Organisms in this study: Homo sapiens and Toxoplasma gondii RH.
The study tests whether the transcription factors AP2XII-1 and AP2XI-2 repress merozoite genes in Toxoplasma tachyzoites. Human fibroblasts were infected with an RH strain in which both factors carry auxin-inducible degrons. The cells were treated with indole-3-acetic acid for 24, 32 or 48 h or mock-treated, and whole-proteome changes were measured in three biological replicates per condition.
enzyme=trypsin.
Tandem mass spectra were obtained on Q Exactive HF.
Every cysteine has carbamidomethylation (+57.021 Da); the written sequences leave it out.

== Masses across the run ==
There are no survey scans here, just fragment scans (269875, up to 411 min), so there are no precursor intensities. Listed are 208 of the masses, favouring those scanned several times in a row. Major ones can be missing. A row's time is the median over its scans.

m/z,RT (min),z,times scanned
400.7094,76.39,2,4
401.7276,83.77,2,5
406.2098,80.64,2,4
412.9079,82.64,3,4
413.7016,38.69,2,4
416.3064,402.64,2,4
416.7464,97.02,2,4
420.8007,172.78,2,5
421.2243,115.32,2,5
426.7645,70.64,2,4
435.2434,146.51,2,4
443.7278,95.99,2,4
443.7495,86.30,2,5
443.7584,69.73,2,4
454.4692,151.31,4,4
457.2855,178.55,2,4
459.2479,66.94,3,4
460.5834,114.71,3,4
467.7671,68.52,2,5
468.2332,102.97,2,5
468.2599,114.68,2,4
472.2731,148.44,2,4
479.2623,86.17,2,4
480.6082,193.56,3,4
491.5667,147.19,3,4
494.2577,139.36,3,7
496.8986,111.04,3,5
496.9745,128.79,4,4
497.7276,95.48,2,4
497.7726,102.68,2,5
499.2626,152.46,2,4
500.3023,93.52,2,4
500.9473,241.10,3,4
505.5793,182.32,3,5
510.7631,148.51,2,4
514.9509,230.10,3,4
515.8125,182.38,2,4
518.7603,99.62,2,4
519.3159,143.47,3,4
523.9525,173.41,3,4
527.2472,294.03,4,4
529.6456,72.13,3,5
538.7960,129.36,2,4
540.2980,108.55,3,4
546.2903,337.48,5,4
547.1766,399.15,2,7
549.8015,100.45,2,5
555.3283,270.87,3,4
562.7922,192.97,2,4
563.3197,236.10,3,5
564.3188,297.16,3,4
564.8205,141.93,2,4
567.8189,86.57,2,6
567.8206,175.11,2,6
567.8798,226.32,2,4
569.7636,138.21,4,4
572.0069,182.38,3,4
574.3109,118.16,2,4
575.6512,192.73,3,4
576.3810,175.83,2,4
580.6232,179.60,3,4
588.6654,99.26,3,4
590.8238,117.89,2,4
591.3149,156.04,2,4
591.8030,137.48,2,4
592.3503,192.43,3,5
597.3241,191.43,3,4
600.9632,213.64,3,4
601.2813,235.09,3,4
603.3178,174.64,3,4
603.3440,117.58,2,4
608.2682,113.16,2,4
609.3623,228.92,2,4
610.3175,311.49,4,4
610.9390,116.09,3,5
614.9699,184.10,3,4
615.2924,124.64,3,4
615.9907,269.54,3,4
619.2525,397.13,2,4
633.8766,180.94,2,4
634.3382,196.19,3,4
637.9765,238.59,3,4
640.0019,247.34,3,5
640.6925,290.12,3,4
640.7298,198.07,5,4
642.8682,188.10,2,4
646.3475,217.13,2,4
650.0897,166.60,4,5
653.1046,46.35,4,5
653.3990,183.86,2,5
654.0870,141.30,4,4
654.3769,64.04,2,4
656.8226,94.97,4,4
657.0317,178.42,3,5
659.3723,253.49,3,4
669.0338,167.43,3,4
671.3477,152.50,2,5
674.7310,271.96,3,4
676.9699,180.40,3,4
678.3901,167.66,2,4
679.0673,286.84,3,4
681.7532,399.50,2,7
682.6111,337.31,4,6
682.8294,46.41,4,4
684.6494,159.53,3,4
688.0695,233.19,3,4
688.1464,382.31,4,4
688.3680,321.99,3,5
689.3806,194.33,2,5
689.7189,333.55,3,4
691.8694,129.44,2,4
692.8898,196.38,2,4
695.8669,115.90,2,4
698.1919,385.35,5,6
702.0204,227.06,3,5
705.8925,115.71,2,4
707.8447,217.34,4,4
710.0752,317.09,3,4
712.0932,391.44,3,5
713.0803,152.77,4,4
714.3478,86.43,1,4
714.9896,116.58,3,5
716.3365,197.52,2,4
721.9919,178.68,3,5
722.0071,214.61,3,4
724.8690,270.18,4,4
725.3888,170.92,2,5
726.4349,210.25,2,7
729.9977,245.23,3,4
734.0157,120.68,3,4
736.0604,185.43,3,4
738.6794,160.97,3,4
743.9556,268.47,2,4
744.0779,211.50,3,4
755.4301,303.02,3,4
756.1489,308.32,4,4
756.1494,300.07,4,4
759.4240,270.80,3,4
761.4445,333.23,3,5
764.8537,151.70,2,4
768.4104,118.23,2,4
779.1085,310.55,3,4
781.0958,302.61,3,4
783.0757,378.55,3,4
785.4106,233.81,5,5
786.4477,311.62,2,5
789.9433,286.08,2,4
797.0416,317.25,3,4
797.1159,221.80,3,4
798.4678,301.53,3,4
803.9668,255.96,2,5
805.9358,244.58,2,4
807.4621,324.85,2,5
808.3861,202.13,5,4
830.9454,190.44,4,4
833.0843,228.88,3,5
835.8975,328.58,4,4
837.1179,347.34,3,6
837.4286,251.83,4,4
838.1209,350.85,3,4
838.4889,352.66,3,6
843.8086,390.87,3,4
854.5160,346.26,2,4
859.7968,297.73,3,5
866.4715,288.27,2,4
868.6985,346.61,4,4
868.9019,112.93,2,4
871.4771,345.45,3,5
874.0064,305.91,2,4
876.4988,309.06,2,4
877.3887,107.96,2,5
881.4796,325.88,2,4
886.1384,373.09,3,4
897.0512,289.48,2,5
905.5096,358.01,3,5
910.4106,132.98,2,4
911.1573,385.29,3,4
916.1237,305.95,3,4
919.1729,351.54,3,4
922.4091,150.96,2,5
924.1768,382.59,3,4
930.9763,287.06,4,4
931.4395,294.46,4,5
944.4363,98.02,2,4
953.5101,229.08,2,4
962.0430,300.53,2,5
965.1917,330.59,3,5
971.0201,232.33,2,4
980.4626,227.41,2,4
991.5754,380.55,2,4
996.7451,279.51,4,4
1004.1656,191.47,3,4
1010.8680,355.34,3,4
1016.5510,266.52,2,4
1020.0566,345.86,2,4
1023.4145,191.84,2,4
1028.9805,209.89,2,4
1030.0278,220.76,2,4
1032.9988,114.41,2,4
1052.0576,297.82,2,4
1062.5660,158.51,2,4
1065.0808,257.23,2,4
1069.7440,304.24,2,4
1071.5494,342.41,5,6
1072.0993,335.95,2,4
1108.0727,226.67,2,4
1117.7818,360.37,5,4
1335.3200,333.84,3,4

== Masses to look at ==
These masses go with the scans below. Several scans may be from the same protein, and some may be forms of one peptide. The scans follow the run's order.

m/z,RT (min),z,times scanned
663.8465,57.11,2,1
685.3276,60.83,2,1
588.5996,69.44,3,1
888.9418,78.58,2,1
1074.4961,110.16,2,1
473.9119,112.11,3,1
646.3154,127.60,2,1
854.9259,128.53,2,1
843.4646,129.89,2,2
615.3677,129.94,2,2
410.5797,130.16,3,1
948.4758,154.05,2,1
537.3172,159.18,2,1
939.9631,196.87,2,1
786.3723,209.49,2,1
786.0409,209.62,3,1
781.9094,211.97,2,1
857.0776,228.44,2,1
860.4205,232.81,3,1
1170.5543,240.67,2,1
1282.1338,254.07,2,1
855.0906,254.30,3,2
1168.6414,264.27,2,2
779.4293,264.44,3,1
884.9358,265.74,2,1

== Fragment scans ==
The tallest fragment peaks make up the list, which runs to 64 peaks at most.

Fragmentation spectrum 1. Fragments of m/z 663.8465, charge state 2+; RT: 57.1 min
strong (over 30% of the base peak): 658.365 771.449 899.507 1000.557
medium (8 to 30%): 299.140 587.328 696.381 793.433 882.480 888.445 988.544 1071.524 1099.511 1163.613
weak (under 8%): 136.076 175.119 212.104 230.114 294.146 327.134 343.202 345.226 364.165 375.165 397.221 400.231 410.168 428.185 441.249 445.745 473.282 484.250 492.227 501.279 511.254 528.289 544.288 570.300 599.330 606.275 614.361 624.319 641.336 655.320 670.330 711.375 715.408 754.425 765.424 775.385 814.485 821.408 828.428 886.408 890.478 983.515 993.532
Peptide call: YYTQLANQAVR, probability 0.99
Peak labels: Y immonium (136.076) | y1 (175.119) | internal-TQ-H2O (212.104) | internal-TQ (230.114) | a2 (299.140) | b2 (327.134) | y3 (345.226) | b3-H2O (410.168) | b3 (428.185) | y4 (473.282) | y5-NH3 (570.300) | y5 (587.328) | y6-NH3 (641.336) | y6 (658.365) | y7-NH3 (754.425) | y7 (771.449) | y8-NH3 (882.480) | y8 (899.507) | y9 (1000.557) | y10 (1163.613)

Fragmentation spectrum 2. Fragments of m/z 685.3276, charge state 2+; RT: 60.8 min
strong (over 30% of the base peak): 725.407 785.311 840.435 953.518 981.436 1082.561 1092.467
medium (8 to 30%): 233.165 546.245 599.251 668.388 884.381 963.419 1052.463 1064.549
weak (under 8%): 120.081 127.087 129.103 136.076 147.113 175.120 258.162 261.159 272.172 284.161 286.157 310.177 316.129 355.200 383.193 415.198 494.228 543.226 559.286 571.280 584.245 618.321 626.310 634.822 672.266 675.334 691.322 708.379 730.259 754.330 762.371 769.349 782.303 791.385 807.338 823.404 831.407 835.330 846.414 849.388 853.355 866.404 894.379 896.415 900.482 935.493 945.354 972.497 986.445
Peptide call: FIQPVGECEYK, probability 0.99
Peak labels: F immonium (120.081) | y1-H2O (129.103) | Y immonium (136.076) | y1 (147.113) | a2 (233.165) | b2 (261.159) | y2 (310.177) | internal-PVGE (383.193) | internal-PVGEC (543.226) | y9-H2O²⁺ (546.245) | y4 (599.251) | internal-PVGECE (672.266) | y6 (785.311) | y7 (884.381) | y8-H2O (963.419) | y8 (981.436) | y9-NH3 (1092.467)
Probably co-isolated: VWELDGPNGKPR/2 at m/z 684.36, with y1 (175.120) | y2 (272.172) | b2 (286.157) | b3 (415.198) | y6 (668.388) | y7 (725.407) | y8 (840.435) | y9 (953.518) | y10 (1082.561)

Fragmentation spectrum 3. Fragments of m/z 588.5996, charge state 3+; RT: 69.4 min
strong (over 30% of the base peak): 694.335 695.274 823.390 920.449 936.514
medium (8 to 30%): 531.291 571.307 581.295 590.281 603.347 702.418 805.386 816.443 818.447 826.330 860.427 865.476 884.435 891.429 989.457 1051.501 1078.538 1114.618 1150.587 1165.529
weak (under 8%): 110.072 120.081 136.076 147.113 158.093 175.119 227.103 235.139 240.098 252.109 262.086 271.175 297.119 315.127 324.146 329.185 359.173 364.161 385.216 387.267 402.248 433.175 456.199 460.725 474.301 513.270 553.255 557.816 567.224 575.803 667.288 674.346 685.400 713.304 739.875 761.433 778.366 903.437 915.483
Peptide call: EQGFHNMPEYENLR, probability 0.99
Peak labels: H immonium (110.072) | F immonium (120.081) | Y immonium (136.076) | y1-NH3 (158.093) | y1 (175.119) | b2-H2O (240.098) | y2-NH3 (271.175) | b3-H2O (297.119) | b3 (315.127) | y3-NH3 (385.216) | y3 (402.248) | internal-GFHN (456.199) | y7²⁺ (460.725) | y4-H2O (513.270) | y4 (531.291) | b6 (713.304) | y6-H2O (805.386) | y6 (823.390) | b7-H2O (826.330) | y7-NH3 (903.437) | y7 (920.449) | y8 (1051.501) | y9 (1165.529)

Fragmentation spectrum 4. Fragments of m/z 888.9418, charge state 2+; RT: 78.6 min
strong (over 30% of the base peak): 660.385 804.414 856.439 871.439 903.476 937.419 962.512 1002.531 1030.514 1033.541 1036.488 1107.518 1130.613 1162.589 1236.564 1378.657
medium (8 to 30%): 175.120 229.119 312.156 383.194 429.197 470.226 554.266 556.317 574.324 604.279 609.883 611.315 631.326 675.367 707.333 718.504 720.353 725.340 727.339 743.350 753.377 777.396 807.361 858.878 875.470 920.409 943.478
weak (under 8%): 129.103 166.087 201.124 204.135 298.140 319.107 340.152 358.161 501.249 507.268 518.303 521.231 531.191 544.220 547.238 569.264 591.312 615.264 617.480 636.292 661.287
Peptide call: VESACVQVVETGELAGK as its M+1 isotope, probability 0.85; other, probability 0.15
Peak labels: y1-H2O (129.103) | a2 (201.124) | y2 (204.135) | b2 (229.119) | b3-H2O (298.140) | y6-H2O (556.317) | y6 (574.324) | y7 (675.367) | y8 (804.414) | y9 (903.476) | y10 (1002.531) | y11 (1130.613)
Probably co-isolated: SLPTSEEASSQPFLQR/2 at m/z 888.94, with y1 (175.120) | y5 (660.385) | y7 (875.470) | y8 (962.512) | y9 (1033.541) | y10 (1162.589) | y12 (1378.657)

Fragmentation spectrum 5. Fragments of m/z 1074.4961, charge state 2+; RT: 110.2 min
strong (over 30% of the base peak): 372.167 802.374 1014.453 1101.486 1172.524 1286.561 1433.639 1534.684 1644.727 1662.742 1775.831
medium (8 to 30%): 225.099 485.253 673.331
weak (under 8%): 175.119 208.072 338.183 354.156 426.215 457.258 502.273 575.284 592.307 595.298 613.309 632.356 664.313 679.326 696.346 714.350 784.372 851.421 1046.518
Peptide call: SHFLQTFNASPDETAYYR as its M+1 isotope, probability 0.99
Peak labels: y1 (175.119) | b2 (225.099) | y2 (338.183) | b3-H2O (354.156) | b3 (372.167) | a4 (457.258) | b4 (485.253) | b5-H2O (595.298) | b5 (613.309) | b12-H2O²⁺ (664.313) | y5 (673.331) | b6-H2O (696.346) | y6 (802.374) | y8 (1014.453) | y9 (1101.486) | y10 (1172.524) | y11 (1286.561) | y12 (1433.639) | y13 (1534.684) | y14-H2O (1644.727) | y14 (1662.742) | y15 (1775.831)

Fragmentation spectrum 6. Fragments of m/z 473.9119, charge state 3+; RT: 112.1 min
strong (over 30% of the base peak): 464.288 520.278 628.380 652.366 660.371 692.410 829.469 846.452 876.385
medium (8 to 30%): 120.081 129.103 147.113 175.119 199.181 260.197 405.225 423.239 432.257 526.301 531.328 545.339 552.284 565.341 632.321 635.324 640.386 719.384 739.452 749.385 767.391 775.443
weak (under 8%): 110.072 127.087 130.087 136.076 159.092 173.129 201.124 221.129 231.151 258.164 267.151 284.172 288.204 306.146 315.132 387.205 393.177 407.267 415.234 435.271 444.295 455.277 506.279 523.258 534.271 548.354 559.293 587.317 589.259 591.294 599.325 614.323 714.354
Peptide call: KFFETDSTGFLK, probability 0.99
Peak labels: F immonium (120.081) | y1-H2O (129.103) | y1-NH3 (130.087) | y1 (147.113) | b2-H2O (258.164) | y2 (260.197) | internal-TGF (306.146) | internal-STGF (393.177) | b3-H2O (405.225) | y3 (407.267) | b3 (423.239) | y4 (464.288) | b4-H2O (534.271) | b4 (552.284) | y5 (565.341) | b5-H2O (635.324) | y6 (652.366) | y7-H2O (749.385) | y7 (767.391)
Probably co-isolated: LKGEMM[+15.9949]DLQHGSLFLR/4 at m/z 473.50, with y1 (175.119) | y2 (288.204) | y3 (435.271) | y4 (548.354) | b5 (559.293) | y6 (692.410) | y7 (829.469)

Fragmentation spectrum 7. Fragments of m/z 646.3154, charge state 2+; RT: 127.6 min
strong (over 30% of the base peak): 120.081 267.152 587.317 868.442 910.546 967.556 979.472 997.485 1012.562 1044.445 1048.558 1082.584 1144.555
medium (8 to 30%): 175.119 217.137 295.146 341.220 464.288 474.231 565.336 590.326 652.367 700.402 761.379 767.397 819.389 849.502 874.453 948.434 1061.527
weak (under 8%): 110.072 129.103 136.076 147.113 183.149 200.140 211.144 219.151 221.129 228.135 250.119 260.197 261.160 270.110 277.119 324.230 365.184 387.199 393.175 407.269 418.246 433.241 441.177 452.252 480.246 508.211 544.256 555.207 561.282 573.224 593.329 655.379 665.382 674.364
Compared with scan 6, the neutral mass is about 128.10 Da lighter. Recurring here: that scan's y1, y2, y3, y4, y5, y6 and y7. Shifted by that mass: scan 6's b3 to 295.146 (b2 here).
Peptide call: FFETDSTGFLK, probability 0.99
Peak labels: F immonium (120.081) | y1-H2O (129.103) | y1 (147.113) | y2 (260.197) | internal-FL (261.160) | a2 (267.152) | internal-FE (277.119) | b2 (295.146) | internal-STGF (393.175) | y3 (407.269) | y4 (464.288) | y5 (565.336) | y6 (652.367) | y7 (767.397) | y8 (868.442) | y9-H2O (979.472) | y9 (997.485) | y10 (1144.555)
Probably co-isolated: LPDGPLILSPDR/2 at m/z 646.87, with y1 (175.119) | b2 (211.144) | y3 (387.199) | y4 (474.231) | b5 (480.246) | y5 (587.317) | b6 (593.329) | y6 (700.402) | y9 (967.556) | y10 (1082.584)

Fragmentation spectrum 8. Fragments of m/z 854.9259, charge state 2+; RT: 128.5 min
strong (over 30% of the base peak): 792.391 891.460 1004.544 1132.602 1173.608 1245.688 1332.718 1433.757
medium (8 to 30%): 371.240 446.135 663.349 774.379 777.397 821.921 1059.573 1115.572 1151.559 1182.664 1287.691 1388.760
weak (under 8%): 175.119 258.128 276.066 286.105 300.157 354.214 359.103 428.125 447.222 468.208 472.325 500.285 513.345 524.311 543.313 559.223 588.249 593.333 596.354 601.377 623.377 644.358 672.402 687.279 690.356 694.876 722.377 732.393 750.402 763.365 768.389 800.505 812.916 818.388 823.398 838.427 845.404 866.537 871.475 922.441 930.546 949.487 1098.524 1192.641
Peptide call: DCTSLQLVEYEPVR, probability 0.90
Peak labels: y1 (175.119) | b2 (276.066) | y3-NH3 (354.214) | b3-H2O (359.103) | y3 (371.240) | b4-H2O (446.135) | y4 (500.285) | b5-H2O (559.223) | y5 (663.349) | b6-H2O (687.279) | y6-H2O (774.379) | y6 (792.391) | y7 (891.460) | y8 (1004.544) | y9-NH3 (1115.572) | y9 (1132.602) | y10 (1245.688) | y11 (1332.718) | y12 (1433.757)

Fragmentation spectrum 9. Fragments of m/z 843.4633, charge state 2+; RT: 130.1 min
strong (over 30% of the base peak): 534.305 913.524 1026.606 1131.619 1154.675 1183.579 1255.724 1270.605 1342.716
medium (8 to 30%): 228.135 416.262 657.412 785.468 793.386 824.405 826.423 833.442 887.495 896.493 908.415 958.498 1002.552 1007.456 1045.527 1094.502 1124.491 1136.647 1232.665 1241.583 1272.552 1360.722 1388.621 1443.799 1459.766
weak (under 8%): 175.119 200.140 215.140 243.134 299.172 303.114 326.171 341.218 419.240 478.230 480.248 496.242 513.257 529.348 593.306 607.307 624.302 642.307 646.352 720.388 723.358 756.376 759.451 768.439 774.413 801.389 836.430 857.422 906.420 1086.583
Peptide call: ELTSTQIQQQLGLAR, probability 0.99
Peak labels: y1 (175.119) | a2 (215.140) | b2 (243.134) | internal-QLG (299.172) | b3-H2O (326.171) | y4 (416.262) | y5 (529.348) | b6-H2O (642.307) | y6 (657.412) | b7-NH3 (756.376) | y7-NH3 (768.439) | y7 (785.468) | y8-NH3 (896.493) | y8 (913.524) | y9 (1026.606) | y10 (1154.675) | y11 (1255.724) | y13 (1443.799)
Probably co-isolated: GMNLSPQTTYGDFVR/2 at m/z 843.40, with b3 (303.114) | y5 (593.306) | y7 (857.422) | y10 (1183.579) | y11 (1270.605)

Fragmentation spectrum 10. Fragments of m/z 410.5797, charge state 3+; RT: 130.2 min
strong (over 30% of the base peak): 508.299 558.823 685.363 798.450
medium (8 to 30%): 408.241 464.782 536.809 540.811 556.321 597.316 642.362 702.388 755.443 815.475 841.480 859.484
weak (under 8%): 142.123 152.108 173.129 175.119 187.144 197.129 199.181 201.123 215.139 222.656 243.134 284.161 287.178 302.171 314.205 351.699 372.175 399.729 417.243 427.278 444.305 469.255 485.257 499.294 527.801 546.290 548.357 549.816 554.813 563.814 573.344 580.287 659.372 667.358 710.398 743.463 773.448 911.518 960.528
Peptide call: LTSILEELRR, probability 0.99
Peak labels: internal-SI-CO (173.129) | y1 (175.119) | a2 (187.144) | b2-H2O (197.129) | internal-SI (201.123) | b2 (215.139) | y3²⁺ (222.656) | internal-LE (243.134) | b3-H2O (284.161) | y4²⁺ (287.178) | b3 (302.171) | y5²⁺ (351.699) | internal-LEE (372.175) | y6-NH3²⁺ (399.729) | y6²⁺ (408.241) | y3-NH3 (427.278) | y3 (444.305) | y7²⁺ (464.782) | y8-H2O²⁺ (499.294) | y8²⁺ (508.299) | y9-H2O²⁺ (549.816) | y4-NH3 (556.321) | y9²⁺ (558.823) | y4 (573.344) | y5-NH3 (685.363) | y5 (702.388) | y6-NH3 (798.450) | y6 (815.475)

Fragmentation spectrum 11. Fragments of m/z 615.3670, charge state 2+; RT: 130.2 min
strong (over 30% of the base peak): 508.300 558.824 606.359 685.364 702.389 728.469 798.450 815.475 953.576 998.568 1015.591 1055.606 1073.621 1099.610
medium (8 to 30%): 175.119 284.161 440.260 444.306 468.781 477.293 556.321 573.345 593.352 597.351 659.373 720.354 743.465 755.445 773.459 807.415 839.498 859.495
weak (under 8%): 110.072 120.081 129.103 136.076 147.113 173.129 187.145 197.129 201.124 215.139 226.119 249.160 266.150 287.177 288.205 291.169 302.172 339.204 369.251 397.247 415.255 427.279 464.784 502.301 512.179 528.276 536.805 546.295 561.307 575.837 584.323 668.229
The same neutral mass as scan 10, at another charge and at about the same time. Recurring here: scan 10's y1, y3, y4, y5, y6, y7²⁺, y8²⁺ and y9²⁺.
Peptide call: LTSILEELRR, probability 0.99
Peak labels: internal-SI-CO (173.129) | y1 (175.119) | a2 (187.145) | b2-H2O (197.129) | internal-SI (201.124) | b2 (215.139) | b3-H2O (284.161) | b3 (302.172) | b4-H2O (397.247) | b4 (415.255) | y3-NH3 (427.279) | y3 (444.306) | y7²⁺ (464.784) | y8²⁺ (508.300) | internal-EELR (528.276) | y4-NH3 (556.321) | y9²⁺ (558.824) | y4 (573.345) | parent-H2O²⁺ (606.359) | y5-NH3 (685.364) | y5 (702.389) | y6-NH3 (798.450) | y6 (815.475) | y8-NH3 (998.568) | y8 (1015.591) | b9 (1055.606) | y9-NH3 (1099.610)

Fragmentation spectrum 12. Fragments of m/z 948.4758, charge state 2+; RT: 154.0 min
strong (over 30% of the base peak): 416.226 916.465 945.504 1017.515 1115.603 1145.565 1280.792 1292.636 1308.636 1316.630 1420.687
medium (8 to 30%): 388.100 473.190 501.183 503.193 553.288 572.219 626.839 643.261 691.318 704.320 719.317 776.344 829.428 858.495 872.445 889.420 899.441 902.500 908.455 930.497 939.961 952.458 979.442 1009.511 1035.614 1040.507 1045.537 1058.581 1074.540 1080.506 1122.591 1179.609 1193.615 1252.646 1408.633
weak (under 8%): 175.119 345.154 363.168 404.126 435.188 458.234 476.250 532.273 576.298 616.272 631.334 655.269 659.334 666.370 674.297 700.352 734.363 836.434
Peptide call: QSFLQFQTSYLHPSGR, probability 0.99
Peak labels: y1 (175.119) | b3-H2O (345.154) | b3 (363.168) | y4 (416.226) | b4-H2O (458.234) | b4 (476.250) | y5 (553.288) | y6 (666.370) | b6-NH3 (734.363) | y7 (829.428) | y8-NH3 (899.441) | y8 (916.465) | parent-NH3²⁺ (939.961) | y9 (1017.515) | y10 (1145.565) | y11 (1292.636) | y12 (1420.687)

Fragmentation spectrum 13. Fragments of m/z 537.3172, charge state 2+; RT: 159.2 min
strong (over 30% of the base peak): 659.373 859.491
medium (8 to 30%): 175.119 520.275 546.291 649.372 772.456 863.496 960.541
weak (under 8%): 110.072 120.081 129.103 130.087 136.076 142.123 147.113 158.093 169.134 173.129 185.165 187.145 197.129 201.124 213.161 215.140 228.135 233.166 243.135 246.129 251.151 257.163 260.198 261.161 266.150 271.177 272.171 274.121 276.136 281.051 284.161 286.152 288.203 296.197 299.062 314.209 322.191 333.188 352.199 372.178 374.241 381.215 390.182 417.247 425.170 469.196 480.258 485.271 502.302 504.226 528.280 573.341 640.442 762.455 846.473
Compared with scan 10, the neutral mass is about 156.10 Da lighter. Shared peaks include that scan's b2 and y1. Shifted by that mass: that scan's y3 to 288.203 (y2 here), y4 to 417.247 (y3 here), y5 to 546.291 (y4 here), y6 to 659.373 (y5 here).
Peptide call: LTSILEELR, probability 0.99
Peak labels: y1-NH3 (158.093) | internal-SI-CO (173.129) | y1 (175.119) | a2 (187.145) | b2-H2O (197.129) | internal-SI (201.124) | b2 (215.140) | internal-LE (243.135) | y2-NH3 (271.177) | b3-H2O (284.161) | y2 (288.203) | internal-SIL-H2O (296.197) | internal-SIL (314.209) | internal-LEE (372.178) | y3 (417.247) | y4-H2O (528.280) | y4 (546.291) | y5 (659.373) | y6 (772.456) | y7 (859.491) | y8 (960.541)

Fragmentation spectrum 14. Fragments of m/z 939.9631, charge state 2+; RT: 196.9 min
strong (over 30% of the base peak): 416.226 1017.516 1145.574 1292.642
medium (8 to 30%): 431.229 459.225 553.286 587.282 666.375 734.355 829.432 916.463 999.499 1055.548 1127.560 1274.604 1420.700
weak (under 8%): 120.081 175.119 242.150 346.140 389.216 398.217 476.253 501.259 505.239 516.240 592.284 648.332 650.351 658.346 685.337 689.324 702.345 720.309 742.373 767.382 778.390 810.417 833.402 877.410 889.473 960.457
Relative to scan 12, the neutral mass is about 17.03 Da lighter. The peaks in common include that scan's y5, y6, y7, y8, y9, y10, y11 and y12. Shifted by that mass: scan 12's b3 to 346.140, b4 to 459.225.
Peptide call: [-17.0265]-QSFLQFQTSYLHPSGR, probability 0.99
Peak labels: F immonium (120.081) | y1 (175.119) | internal-LQ (242.150) | b3 (346.140) | internal-FLQ (389.216) | y4-H2O (398.217) | y4 (416.226) | a4 (431.229) | b4 (459.225) | internal-SFLQ (476.253) | internal-QFQT (505.239) | y5 (553.286) | b5 (587.282) | y6 (666.375) | y12-NH3²⁺ (702.345) | b6 (734.355) | y7 (829.432) | y8 (916.463) | y9-H2O (999.499) | y9 (1017.516) | y10-H2O (1127.560) | y10 (1145.574) | y11 (1292.642) | y12 (1420.700)

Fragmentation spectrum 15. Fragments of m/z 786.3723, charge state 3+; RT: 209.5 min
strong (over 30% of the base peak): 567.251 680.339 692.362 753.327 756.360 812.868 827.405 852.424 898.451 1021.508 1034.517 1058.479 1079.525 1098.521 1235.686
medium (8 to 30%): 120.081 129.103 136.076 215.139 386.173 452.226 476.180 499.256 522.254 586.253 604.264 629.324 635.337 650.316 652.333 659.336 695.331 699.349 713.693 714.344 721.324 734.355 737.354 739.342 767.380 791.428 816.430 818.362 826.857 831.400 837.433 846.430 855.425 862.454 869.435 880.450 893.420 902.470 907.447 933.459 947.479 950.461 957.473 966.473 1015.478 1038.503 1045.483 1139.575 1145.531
Peptide call: SGHAVDIFACSLDQVGLYEM[+15.9949]K as its M+1 isotope, probability 0.99
Peak labels: F immonium (120.081) | y1-H2O (129.103) | Y immonium (136.076) | b5 (452.226) | internal-CSLD (476.180) | y4-CH4SO (522.254) | b6 (567.251) | y4 (586.253) | y5-CH4SO (635.337) | b7 (680.339) | y6-CH4SO (692.362) | y5 (699.349) | y12-NH3²⁺ (721.324) | y6-NH3 (739.342) | y6 (756.360) | y7-CH4SO (791.428) | b8 (827.405) | y7-H2O (837.433) | y7 (855.425) | b9 (898.451) | y8-NH3 (966.473) | y9-CH4SO (1034.517) | b10 (1058.479) | y9 (1098.521)

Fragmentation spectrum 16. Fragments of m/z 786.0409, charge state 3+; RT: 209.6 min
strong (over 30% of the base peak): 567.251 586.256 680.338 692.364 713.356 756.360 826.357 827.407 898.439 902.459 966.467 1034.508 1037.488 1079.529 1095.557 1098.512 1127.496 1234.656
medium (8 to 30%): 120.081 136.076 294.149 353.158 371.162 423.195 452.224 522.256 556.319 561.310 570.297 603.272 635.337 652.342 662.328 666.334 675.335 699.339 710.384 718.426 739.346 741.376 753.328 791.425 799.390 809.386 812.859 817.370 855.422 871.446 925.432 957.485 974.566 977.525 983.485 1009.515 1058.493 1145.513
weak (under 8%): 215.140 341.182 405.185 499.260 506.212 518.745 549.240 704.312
Peptide call: SGHAVDIFACSLDQVGLYEM[+15.9949]K, probability 0.99
Peak labels: F immonium (120.081) | Y immonium (136.076) | y2 (294.149) | b4 (353.158) | y3-H2O (405.185) | y3 (423.195) | b5 (452.224) | y4-CH4SO (522.256) | b6-H2O (549.240) | b6 (567.251) | y4 (586.256) | y5-CH4SO (635.337) | a7 (652.342) | b7-H2O (662.328) | b7 (680.338) | y6-CH4SO (692.364) | y5 (699.339) | y6-NH3 (739.346) | y6 (756.360) | y7-CH4SO (791.425) | b8-H2O (809.386) | b8 (827.407) | y7 (855.422) | b9 (898.439) | y8-NH3 (966.467) | y8 (983.485) | y9 (1098.512) | b11-H2O (1127.496) | b11 (1145.513)

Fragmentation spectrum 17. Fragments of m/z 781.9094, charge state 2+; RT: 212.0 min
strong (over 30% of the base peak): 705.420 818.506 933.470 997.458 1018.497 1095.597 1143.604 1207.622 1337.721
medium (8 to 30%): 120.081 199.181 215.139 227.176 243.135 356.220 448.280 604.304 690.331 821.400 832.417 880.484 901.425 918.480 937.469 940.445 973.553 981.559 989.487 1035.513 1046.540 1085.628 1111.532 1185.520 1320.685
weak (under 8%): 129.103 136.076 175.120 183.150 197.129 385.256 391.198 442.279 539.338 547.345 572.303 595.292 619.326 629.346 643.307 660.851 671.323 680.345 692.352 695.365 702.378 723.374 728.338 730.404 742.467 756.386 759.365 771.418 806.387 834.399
Peptide call: IELPLGCM[+15.9949]FTPLR, probability 0.99
Peak labels: F immonium (120.081) | y1 (175.120) | a2 (215.139) | b2 (243.135) | b3 (356.220) | y3 (385.256) | y10-CH4SO²⁺ (572.303) | y10-H2O²⁺ (595.292) | y10²⁺ (604.304) | y11²⁺ (660.851) | y8-CH4SO (933.470) | y7 (940.445) | y8 (997.458) | y10-CH4SO (1143.604) | y11 (1320.685)

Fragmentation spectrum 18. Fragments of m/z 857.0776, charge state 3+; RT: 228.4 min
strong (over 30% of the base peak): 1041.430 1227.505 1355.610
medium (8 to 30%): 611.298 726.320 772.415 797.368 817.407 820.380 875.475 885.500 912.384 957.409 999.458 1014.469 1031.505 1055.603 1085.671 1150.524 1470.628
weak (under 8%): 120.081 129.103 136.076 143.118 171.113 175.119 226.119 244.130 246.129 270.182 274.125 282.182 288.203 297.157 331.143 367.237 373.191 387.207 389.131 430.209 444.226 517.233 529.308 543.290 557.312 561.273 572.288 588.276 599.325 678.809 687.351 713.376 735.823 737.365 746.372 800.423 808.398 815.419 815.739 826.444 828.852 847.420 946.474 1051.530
Peptide call: GIVCLLGISGEDKWEDADYCIR, probability 0.99
Peak labels: Y immonium (136.076) | a2 (143.118) | b2 (171.113) | y1 (175.119) | internal-DK (244.130) | b3 (270.182) | y2 (288.203) | internal-IVC (373.191) | internal-CLL (387.207) | internal-SGED (389.131) | b4 (430.209) | internal-KWE (444.226) | b5 (543.290) | y4 (611.298) | y5 (726.320) | y11²⁺ (735.823) | y6 (797.368) | y13²⁺ (828.852) | y7 (912.384) | y16²⁺ (957.409) | y8 (1041.430) | y19²⁺ (1150.524) | y9 (1227.505) | y10 (1355.610) | y11 (1470.628)

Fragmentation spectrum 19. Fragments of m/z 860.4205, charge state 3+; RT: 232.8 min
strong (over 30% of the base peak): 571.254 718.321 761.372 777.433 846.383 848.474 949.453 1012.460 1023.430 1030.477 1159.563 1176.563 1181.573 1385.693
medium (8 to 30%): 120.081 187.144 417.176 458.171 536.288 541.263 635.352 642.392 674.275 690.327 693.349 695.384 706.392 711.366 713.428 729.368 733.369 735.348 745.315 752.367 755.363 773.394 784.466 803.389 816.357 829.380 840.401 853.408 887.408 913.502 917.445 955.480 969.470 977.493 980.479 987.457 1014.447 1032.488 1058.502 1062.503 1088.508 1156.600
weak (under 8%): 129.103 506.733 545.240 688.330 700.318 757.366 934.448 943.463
Peptide call: FAEPNTIDVAPGFDQEAAAVLM[+15.9949]TR, probability 0.90
Peak labels: F immonium (120.081) | internal-PGFD (417.176) | y4 (536.288) | internal-PNTID (541.263) | y5 (635.352) | y6-CH4SO (642.392) | internal-PGFDQE (674.275) | y6 (706.392) | y7-CH4SO (713.428) | y14-CH4SO²⁺ (729.368) | y14-H2O²⁺ (752.367) | b7-H2O (755.363) | y14²⁺ (761.372) | b7 (773.394) | y7 (777.433) | y8-CH4SO (784.466) | y8 (848.474) | b9-H2O (969.470) | y9 (977.493) | b10 (1058.502) | y11-CH4SO (1156.600)

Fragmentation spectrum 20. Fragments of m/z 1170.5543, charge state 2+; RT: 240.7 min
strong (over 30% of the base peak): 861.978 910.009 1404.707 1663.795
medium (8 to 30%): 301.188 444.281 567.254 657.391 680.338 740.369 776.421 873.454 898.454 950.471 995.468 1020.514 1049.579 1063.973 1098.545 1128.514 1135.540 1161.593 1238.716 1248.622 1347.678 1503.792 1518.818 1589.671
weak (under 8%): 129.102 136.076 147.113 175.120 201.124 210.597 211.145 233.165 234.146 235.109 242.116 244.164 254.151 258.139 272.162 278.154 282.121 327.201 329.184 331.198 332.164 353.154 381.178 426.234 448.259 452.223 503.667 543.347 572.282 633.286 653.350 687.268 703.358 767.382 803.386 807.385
Relative to scan 16, the neutral mass is about 16.01 Da lighter. The peaks in common include scan 16's b4, b5, b6, b7 and b9. Moved by the same mass: that scan's y6 to 740.369.
Peptide call: SGHAVDIFACSLDQVGLYEMK, probability 0.90
Peak labels: y1-H2O (129.102) | Y immonium (136.076) | y1 (147.113) | y2 (278.154) | b3 (282.121) | b4 (353.154) | b5 (452.223) | b6 (567.254) | b7 (680.338) | y6 (740.369) | b9 (898.454) | y8-NH3 (950.471)

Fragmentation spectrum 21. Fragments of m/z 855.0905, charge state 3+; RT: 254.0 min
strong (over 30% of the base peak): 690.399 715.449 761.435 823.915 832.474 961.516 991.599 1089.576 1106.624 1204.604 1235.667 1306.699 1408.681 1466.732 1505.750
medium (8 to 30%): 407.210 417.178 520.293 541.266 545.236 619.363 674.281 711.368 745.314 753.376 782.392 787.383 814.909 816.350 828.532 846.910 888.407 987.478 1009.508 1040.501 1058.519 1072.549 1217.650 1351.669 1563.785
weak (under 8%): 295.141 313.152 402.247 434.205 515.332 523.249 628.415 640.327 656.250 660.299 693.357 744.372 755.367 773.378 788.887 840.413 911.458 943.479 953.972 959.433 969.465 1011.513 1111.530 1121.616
Relative to scan 19, this peptide measures about 15.99 Da lighter. Recurring here: that scan's b7 and b10. Shifted by that mass: scan 19's y4 to 520.293, y5 to 619.363, y6 to 690.399, y7 to 761.435, y8 to 832.474.
Peptide call: FAEPNTIDVAPGFDQEAAAVLMTR, probability 0.99
Peak labels: internal-PNT-H2O (295.141) | internal-PNT (313.152) | y3 (407.210) | internal-PGFD (417.178) | y4 (520.293) | internal-PNTID (541.266) | internal-PGFDQ (545.236) | y5 (619.363) | internal-PNTIDV (640.327) | b6 (660.299) | internal-PGFDQE (674.281) | y6 (690.399) | y14-H2O²⁺ (744.372) | y14²⁺ (753.376) | b7-H2O (755.367) | y7 (761.435) | b7 (773.378) | y22³⁺ (782.392) | y15²⁺ (788.887) | y8 (832.474) | b8 (888.407) | y18-H2O²⁺ (943.479) | y9 (961.516) | b9-H2O (969.465) | b9 (987.478) | b10-H2O (1040.501) | b10 (1058.519) | y10-NH3 (1072.549) | y10 (1089.576) | y11 (1204.604) | y12 (1351.669) | y13 (1408.681) | y14 (1505.750)

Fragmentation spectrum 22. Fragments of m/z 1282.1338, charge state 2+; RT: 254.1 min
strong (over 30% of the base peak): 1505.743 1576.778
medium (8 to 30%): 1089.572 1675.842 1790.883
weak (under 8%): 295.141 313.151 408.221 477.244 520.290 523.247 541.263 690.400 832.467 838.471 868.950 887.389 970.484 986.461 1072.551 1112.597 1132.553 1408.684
The same neutral mass as scan 21, in a different charge state and at about the same time. Shared peaks include scan 21's y4, y6, y8, y10, y13 and y14.
Peptide call: FAEPNTIDVAPGFDQEAAAVLMTR, probability 0.90
Peak labels: internal-PNT-H2O (295.141) | internal-PNT (313.151) | y4 (520.290) | internal-PNTID (541.263) | y6 (690.400) | y8 (832.467) | y10-NH3 (1072.551) | y10 (1089.572) | y13 (1408.684) | y14 (1505.743) | y15 (1576.778) | y16 (1675.842) | y17 (1790.883)

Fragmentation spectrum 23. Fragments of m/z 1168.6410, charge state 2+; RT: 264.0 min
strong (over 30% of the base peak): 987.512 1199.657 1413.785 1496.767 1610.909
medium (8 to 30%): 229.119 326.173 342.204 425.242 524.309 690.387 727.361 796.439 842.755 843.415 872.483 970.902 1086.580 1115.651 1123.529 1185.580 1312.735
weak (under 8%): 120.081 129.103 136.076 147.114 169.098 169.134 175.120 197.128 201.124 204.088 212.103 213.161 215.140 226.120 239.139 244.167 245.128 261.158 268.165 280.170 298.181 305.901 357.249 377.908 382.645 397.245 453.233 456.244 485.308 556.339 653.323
Peptide call: VELVNDGPVTILVDSTQAQLPK, probability 0.99
Peak labels: y1-H2O (129.103) | y1 (147.114) | internal-PV-CO (169.134) | internal-PV (197.128) | a2 (201.124) | internal-LV (213.161) | internal-TI (215.140) | b2 (229.119) | y2 (244.167) | b3 (342.204) | y3 (357.249) | internal-ELVN (456.244) | y4 (485.308) | y5 (556.339) | b6-NH3 (653.323) | b7 (727.361) | y8 (872.483) | y9 (987.512) | y10 (1086.580) | y11 (1199.657) | y12 (1312.735) | y13 (1413.785)

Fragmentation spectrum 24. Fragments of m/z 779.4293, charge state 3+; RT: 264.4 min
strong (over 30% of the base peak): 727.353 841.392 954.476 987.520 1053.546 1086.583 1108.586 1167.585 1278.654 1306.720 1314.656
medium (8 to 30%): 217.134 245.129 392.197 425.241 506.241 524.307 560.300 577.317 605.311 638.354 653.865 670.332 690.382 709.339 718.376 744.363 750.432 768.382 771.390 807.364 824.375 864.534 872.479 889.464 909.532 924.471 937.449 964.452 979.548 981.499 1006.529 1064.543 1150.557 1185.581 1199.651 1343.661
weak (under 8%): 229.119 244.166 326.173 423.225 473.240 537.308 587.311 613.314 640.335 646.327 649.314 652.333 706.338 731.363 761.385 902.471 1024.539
Same neutral mass as scan 23, at another charge and at about the same time. The peaks in common include scan 23's b2, b7, y2, y8, y9, y10 and y11.
Peptide call: VELVNDGPVTILVDSTQAQLPK, probability 0.90
Peak labels: b2 (229.119) | y2 (244.166) | b5-H2O (537.308) | b6-H2O (652.333) | b6 (670.332) | b7-H2O (709.339) | b7 (727.353) | y8 (872.479) | y9 (987.520) | b10-H2O (1006.529) | b10 (1024.539) | y10 (1086.583) | y11 (1199.651)

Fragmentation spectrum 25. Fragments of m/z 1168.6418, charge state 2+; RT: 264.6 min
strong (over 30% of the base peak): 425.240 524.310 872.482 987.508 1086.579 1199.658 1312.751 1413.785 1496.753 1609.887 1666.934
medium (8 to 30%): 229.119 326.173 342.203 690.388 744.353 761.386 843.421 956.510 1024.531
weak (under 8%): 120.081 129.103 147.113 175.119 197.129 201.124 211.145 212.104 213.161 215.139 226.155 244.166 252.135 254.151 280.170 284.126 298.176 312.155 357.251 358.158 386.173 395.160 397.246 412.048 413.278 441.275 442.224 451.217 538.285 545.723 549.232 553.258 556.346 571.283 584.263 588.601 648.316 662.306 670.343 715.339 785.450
Same precursor as scan 23. The peaks in common include that scan's y3, y5, y8, y9, y10, y11, y12 and y13.
Peptide call: VELVNDGPVTILVDSTQAQLPK, probability 0.99
Peak labels: y1-H2O (129.103) | y1 (147.113) | internal-PV (197.129) | a2 (201.124) | internal-LP (211.145) | internal-LV (213.161) | internal-TI (215.139) | y2-H2O (226.155) | b2 (229.119) | y2 (244.166) | internal-GPV (254.151) | internal-PVT (298.176) | b3 (342.203) | y3 (357.251) | a4 (413.278) | b4 (441.275) | b5-NH3 (538.285) | y5 (556.346) | b6 (670.343) | y7 (785.450) | y8 (872.482) | y9 (987.508) | b10 (1024.531) | y10 (1086.579) | y11 (1199.658) | y12 (1312.751) | y13 (1413.785) | y16 (1666.934)

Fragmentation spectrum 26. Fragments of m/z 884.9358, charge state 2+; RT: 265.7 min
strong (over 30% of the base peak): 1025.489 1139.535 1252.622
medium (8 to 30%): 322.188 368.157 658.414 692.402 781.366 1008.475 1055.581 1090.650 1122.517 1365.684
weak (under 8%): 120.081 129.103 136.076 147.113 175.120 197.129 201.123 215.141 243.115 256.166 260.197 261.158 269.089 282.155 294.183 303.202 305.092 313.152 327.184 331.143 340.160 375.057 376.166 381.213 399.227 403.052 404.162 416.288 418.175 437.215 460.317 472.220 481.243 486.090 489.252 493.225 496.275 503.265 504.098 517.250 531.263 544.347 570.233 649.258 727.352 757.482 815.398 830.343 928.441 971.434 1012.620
Peptide call: VSGCILNPFCAIDFR, probability 0.99
Peak labels: F immonium (120.081) | y1 (175.120) | internal-SGC (305.092) | y2 (322.188) | internal-GCI (331.143) | a4 (376.166) | b4 (404.162) | internal-SGCI (418.175) | y3 (437.215) | a5 (489.252) | b5 (517.250) | b7-NH3 (727.352) | y6 (781.366) | y7 (928.441) | y8-NH3 (1008.475) | y8 (1025.489) | y9-NH3 (1122.517) | y9 (1139.535) | y10 (1252.622)
Probably co-isolated: VVGVAFQGFDNAQNIGYIVPTTVIK/3 at m/z 884.15, with y1 (147.113) | b3 (256.166) | y2 (260.197) | y4 (460.317) | y6 (658.414) | y7 (757.482) | y10 (1090.650)

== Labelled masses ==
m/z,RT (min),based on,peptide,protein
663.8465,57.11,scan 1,YYTQLANQAVR,Protein transport protein SEC23 (B6KKZ7)
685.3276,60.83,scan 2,FIQPVGECEYK,Protein transport protein SEC23 (B6KKZ7)
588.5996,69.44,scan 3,EQGFHNMPEYENLR,Protein transport protein SEC23 (B6KKZ7)
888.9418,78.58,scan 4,VESACVQVVETGELAGK as its M+1 isotope,D-aminoacyl-tRNA deacylase (B9PQI4)
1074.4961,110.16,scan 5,SHFLQTFNASPDETAYYR as its M+1 isotope,Protein transport protein SEC23 (B6KKZ7)
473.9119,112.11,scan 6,KFFETDSTGFLK,Protein transport protein SEC23 (B6KKZ7)
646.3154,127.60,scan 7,FFETDSTGFLK,Protein transport protein SEC23 (B6KKZ7)
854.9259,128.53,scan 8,DCTSLQLVEYEPVR,Protein transport protein SEC23 (B6KKZ7)
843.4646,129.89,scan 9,ELTSTQIQQQLGLAR,Protein transport protein SEC23 (B6KKZ7)
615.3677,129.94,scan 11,LTSILEELRR,Protein transport protein SEC23 (B6KKZ7)
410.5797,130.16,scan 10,LTSILEELRR,Protein transport protein SEC23 (B6KKZ7)
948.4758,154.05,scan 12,QSFLQFQTSYLHPSGR,Protein transport protein SEC23 (B6KKZ7)
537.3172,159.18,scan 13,LTSILEELR,Protein transport protein SEC23 (B6KKZ7)
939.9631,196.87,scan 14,[-17.0265]-QSFLQFQTSYLHPSGR,Protein transport protein SEC23 (B6KKZ7)
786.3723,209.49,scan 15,SGHAVDIFACSLDQVGLYEM[+15.9949]K as its M+1 isotope,Protein transport protein SEC23 (B6KKZ7)
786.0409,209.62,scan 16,SGHAVDIFACSLDQVGLYEM[+15.9949]K,Protein transport protein SEC23 (B6KKZ7)
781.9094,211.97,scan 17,IELPLGCM[+15.9949]FTPLR,Protein transport protein SEC23 (B6KKZ7)
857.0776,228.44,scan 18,GIVCLLGISGEDKWEDADYCIR,D-aminoacyl-tRNA deacylase (B9PQI4)
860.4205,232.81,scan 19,FAEPNTIDVAPGFDQEAAAVLM[+15.9949]TR,Protein transport protein SEC23 (B6KKZ7)
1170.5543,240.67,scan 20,SGHAVDIFACSLDQVGLYEMK,Protein transport protein SEC23 (B6KKZ7)
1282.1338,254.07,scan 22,FAEPNTIDVAPGFDQEAAAVLMTR,Protein transport protein SEC23 (B6KKZ7)
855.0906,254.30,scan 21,FAEPNTIDVAPGFDQEAAAVLMTR,Protein transport protein SEC23 (B6KKZ7)
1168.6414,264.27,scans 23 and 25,VELVNDGPVTILVDSTQAQLPK,D-aminoacyl-tRNA deacylase (B9PQI4)
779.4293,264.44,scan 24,VELVNDGPVTILVDSTQAQLPK,D-aminoacyl-tRNA deacylase (B9PQI4)
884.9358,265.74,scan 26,VSGCILNPFCAIDFR,Protein transport protein SEC23 (B6KKZ7)

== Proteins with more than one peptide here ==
- Scans 1, 2, 3, 5, 6, 7, 8, 9, 10, 11, 12, 13, 14, 15, 16, 17, 19, 20, 21, 22 and 26: 15 peptides of Protein transport protein SEC23 (BN1205_084810, B6KKZ7, Toxoplasma gondii). These scans cover residues 29-55, 58-72, 203-217, 244-264, 347-378, 405-416, 493-508, 520-543, 602-619 and 686-699 of its 791 residues.
- Scans 4, 18, 23, 24 and 25: 3 peptides of D-aminoacyl-tRNA deacylase (BN1205_071030, B9PQI4, Toxoplasma gondii). These scans cover residues 8-24, 28-49 and 138-159 of its 223 residues.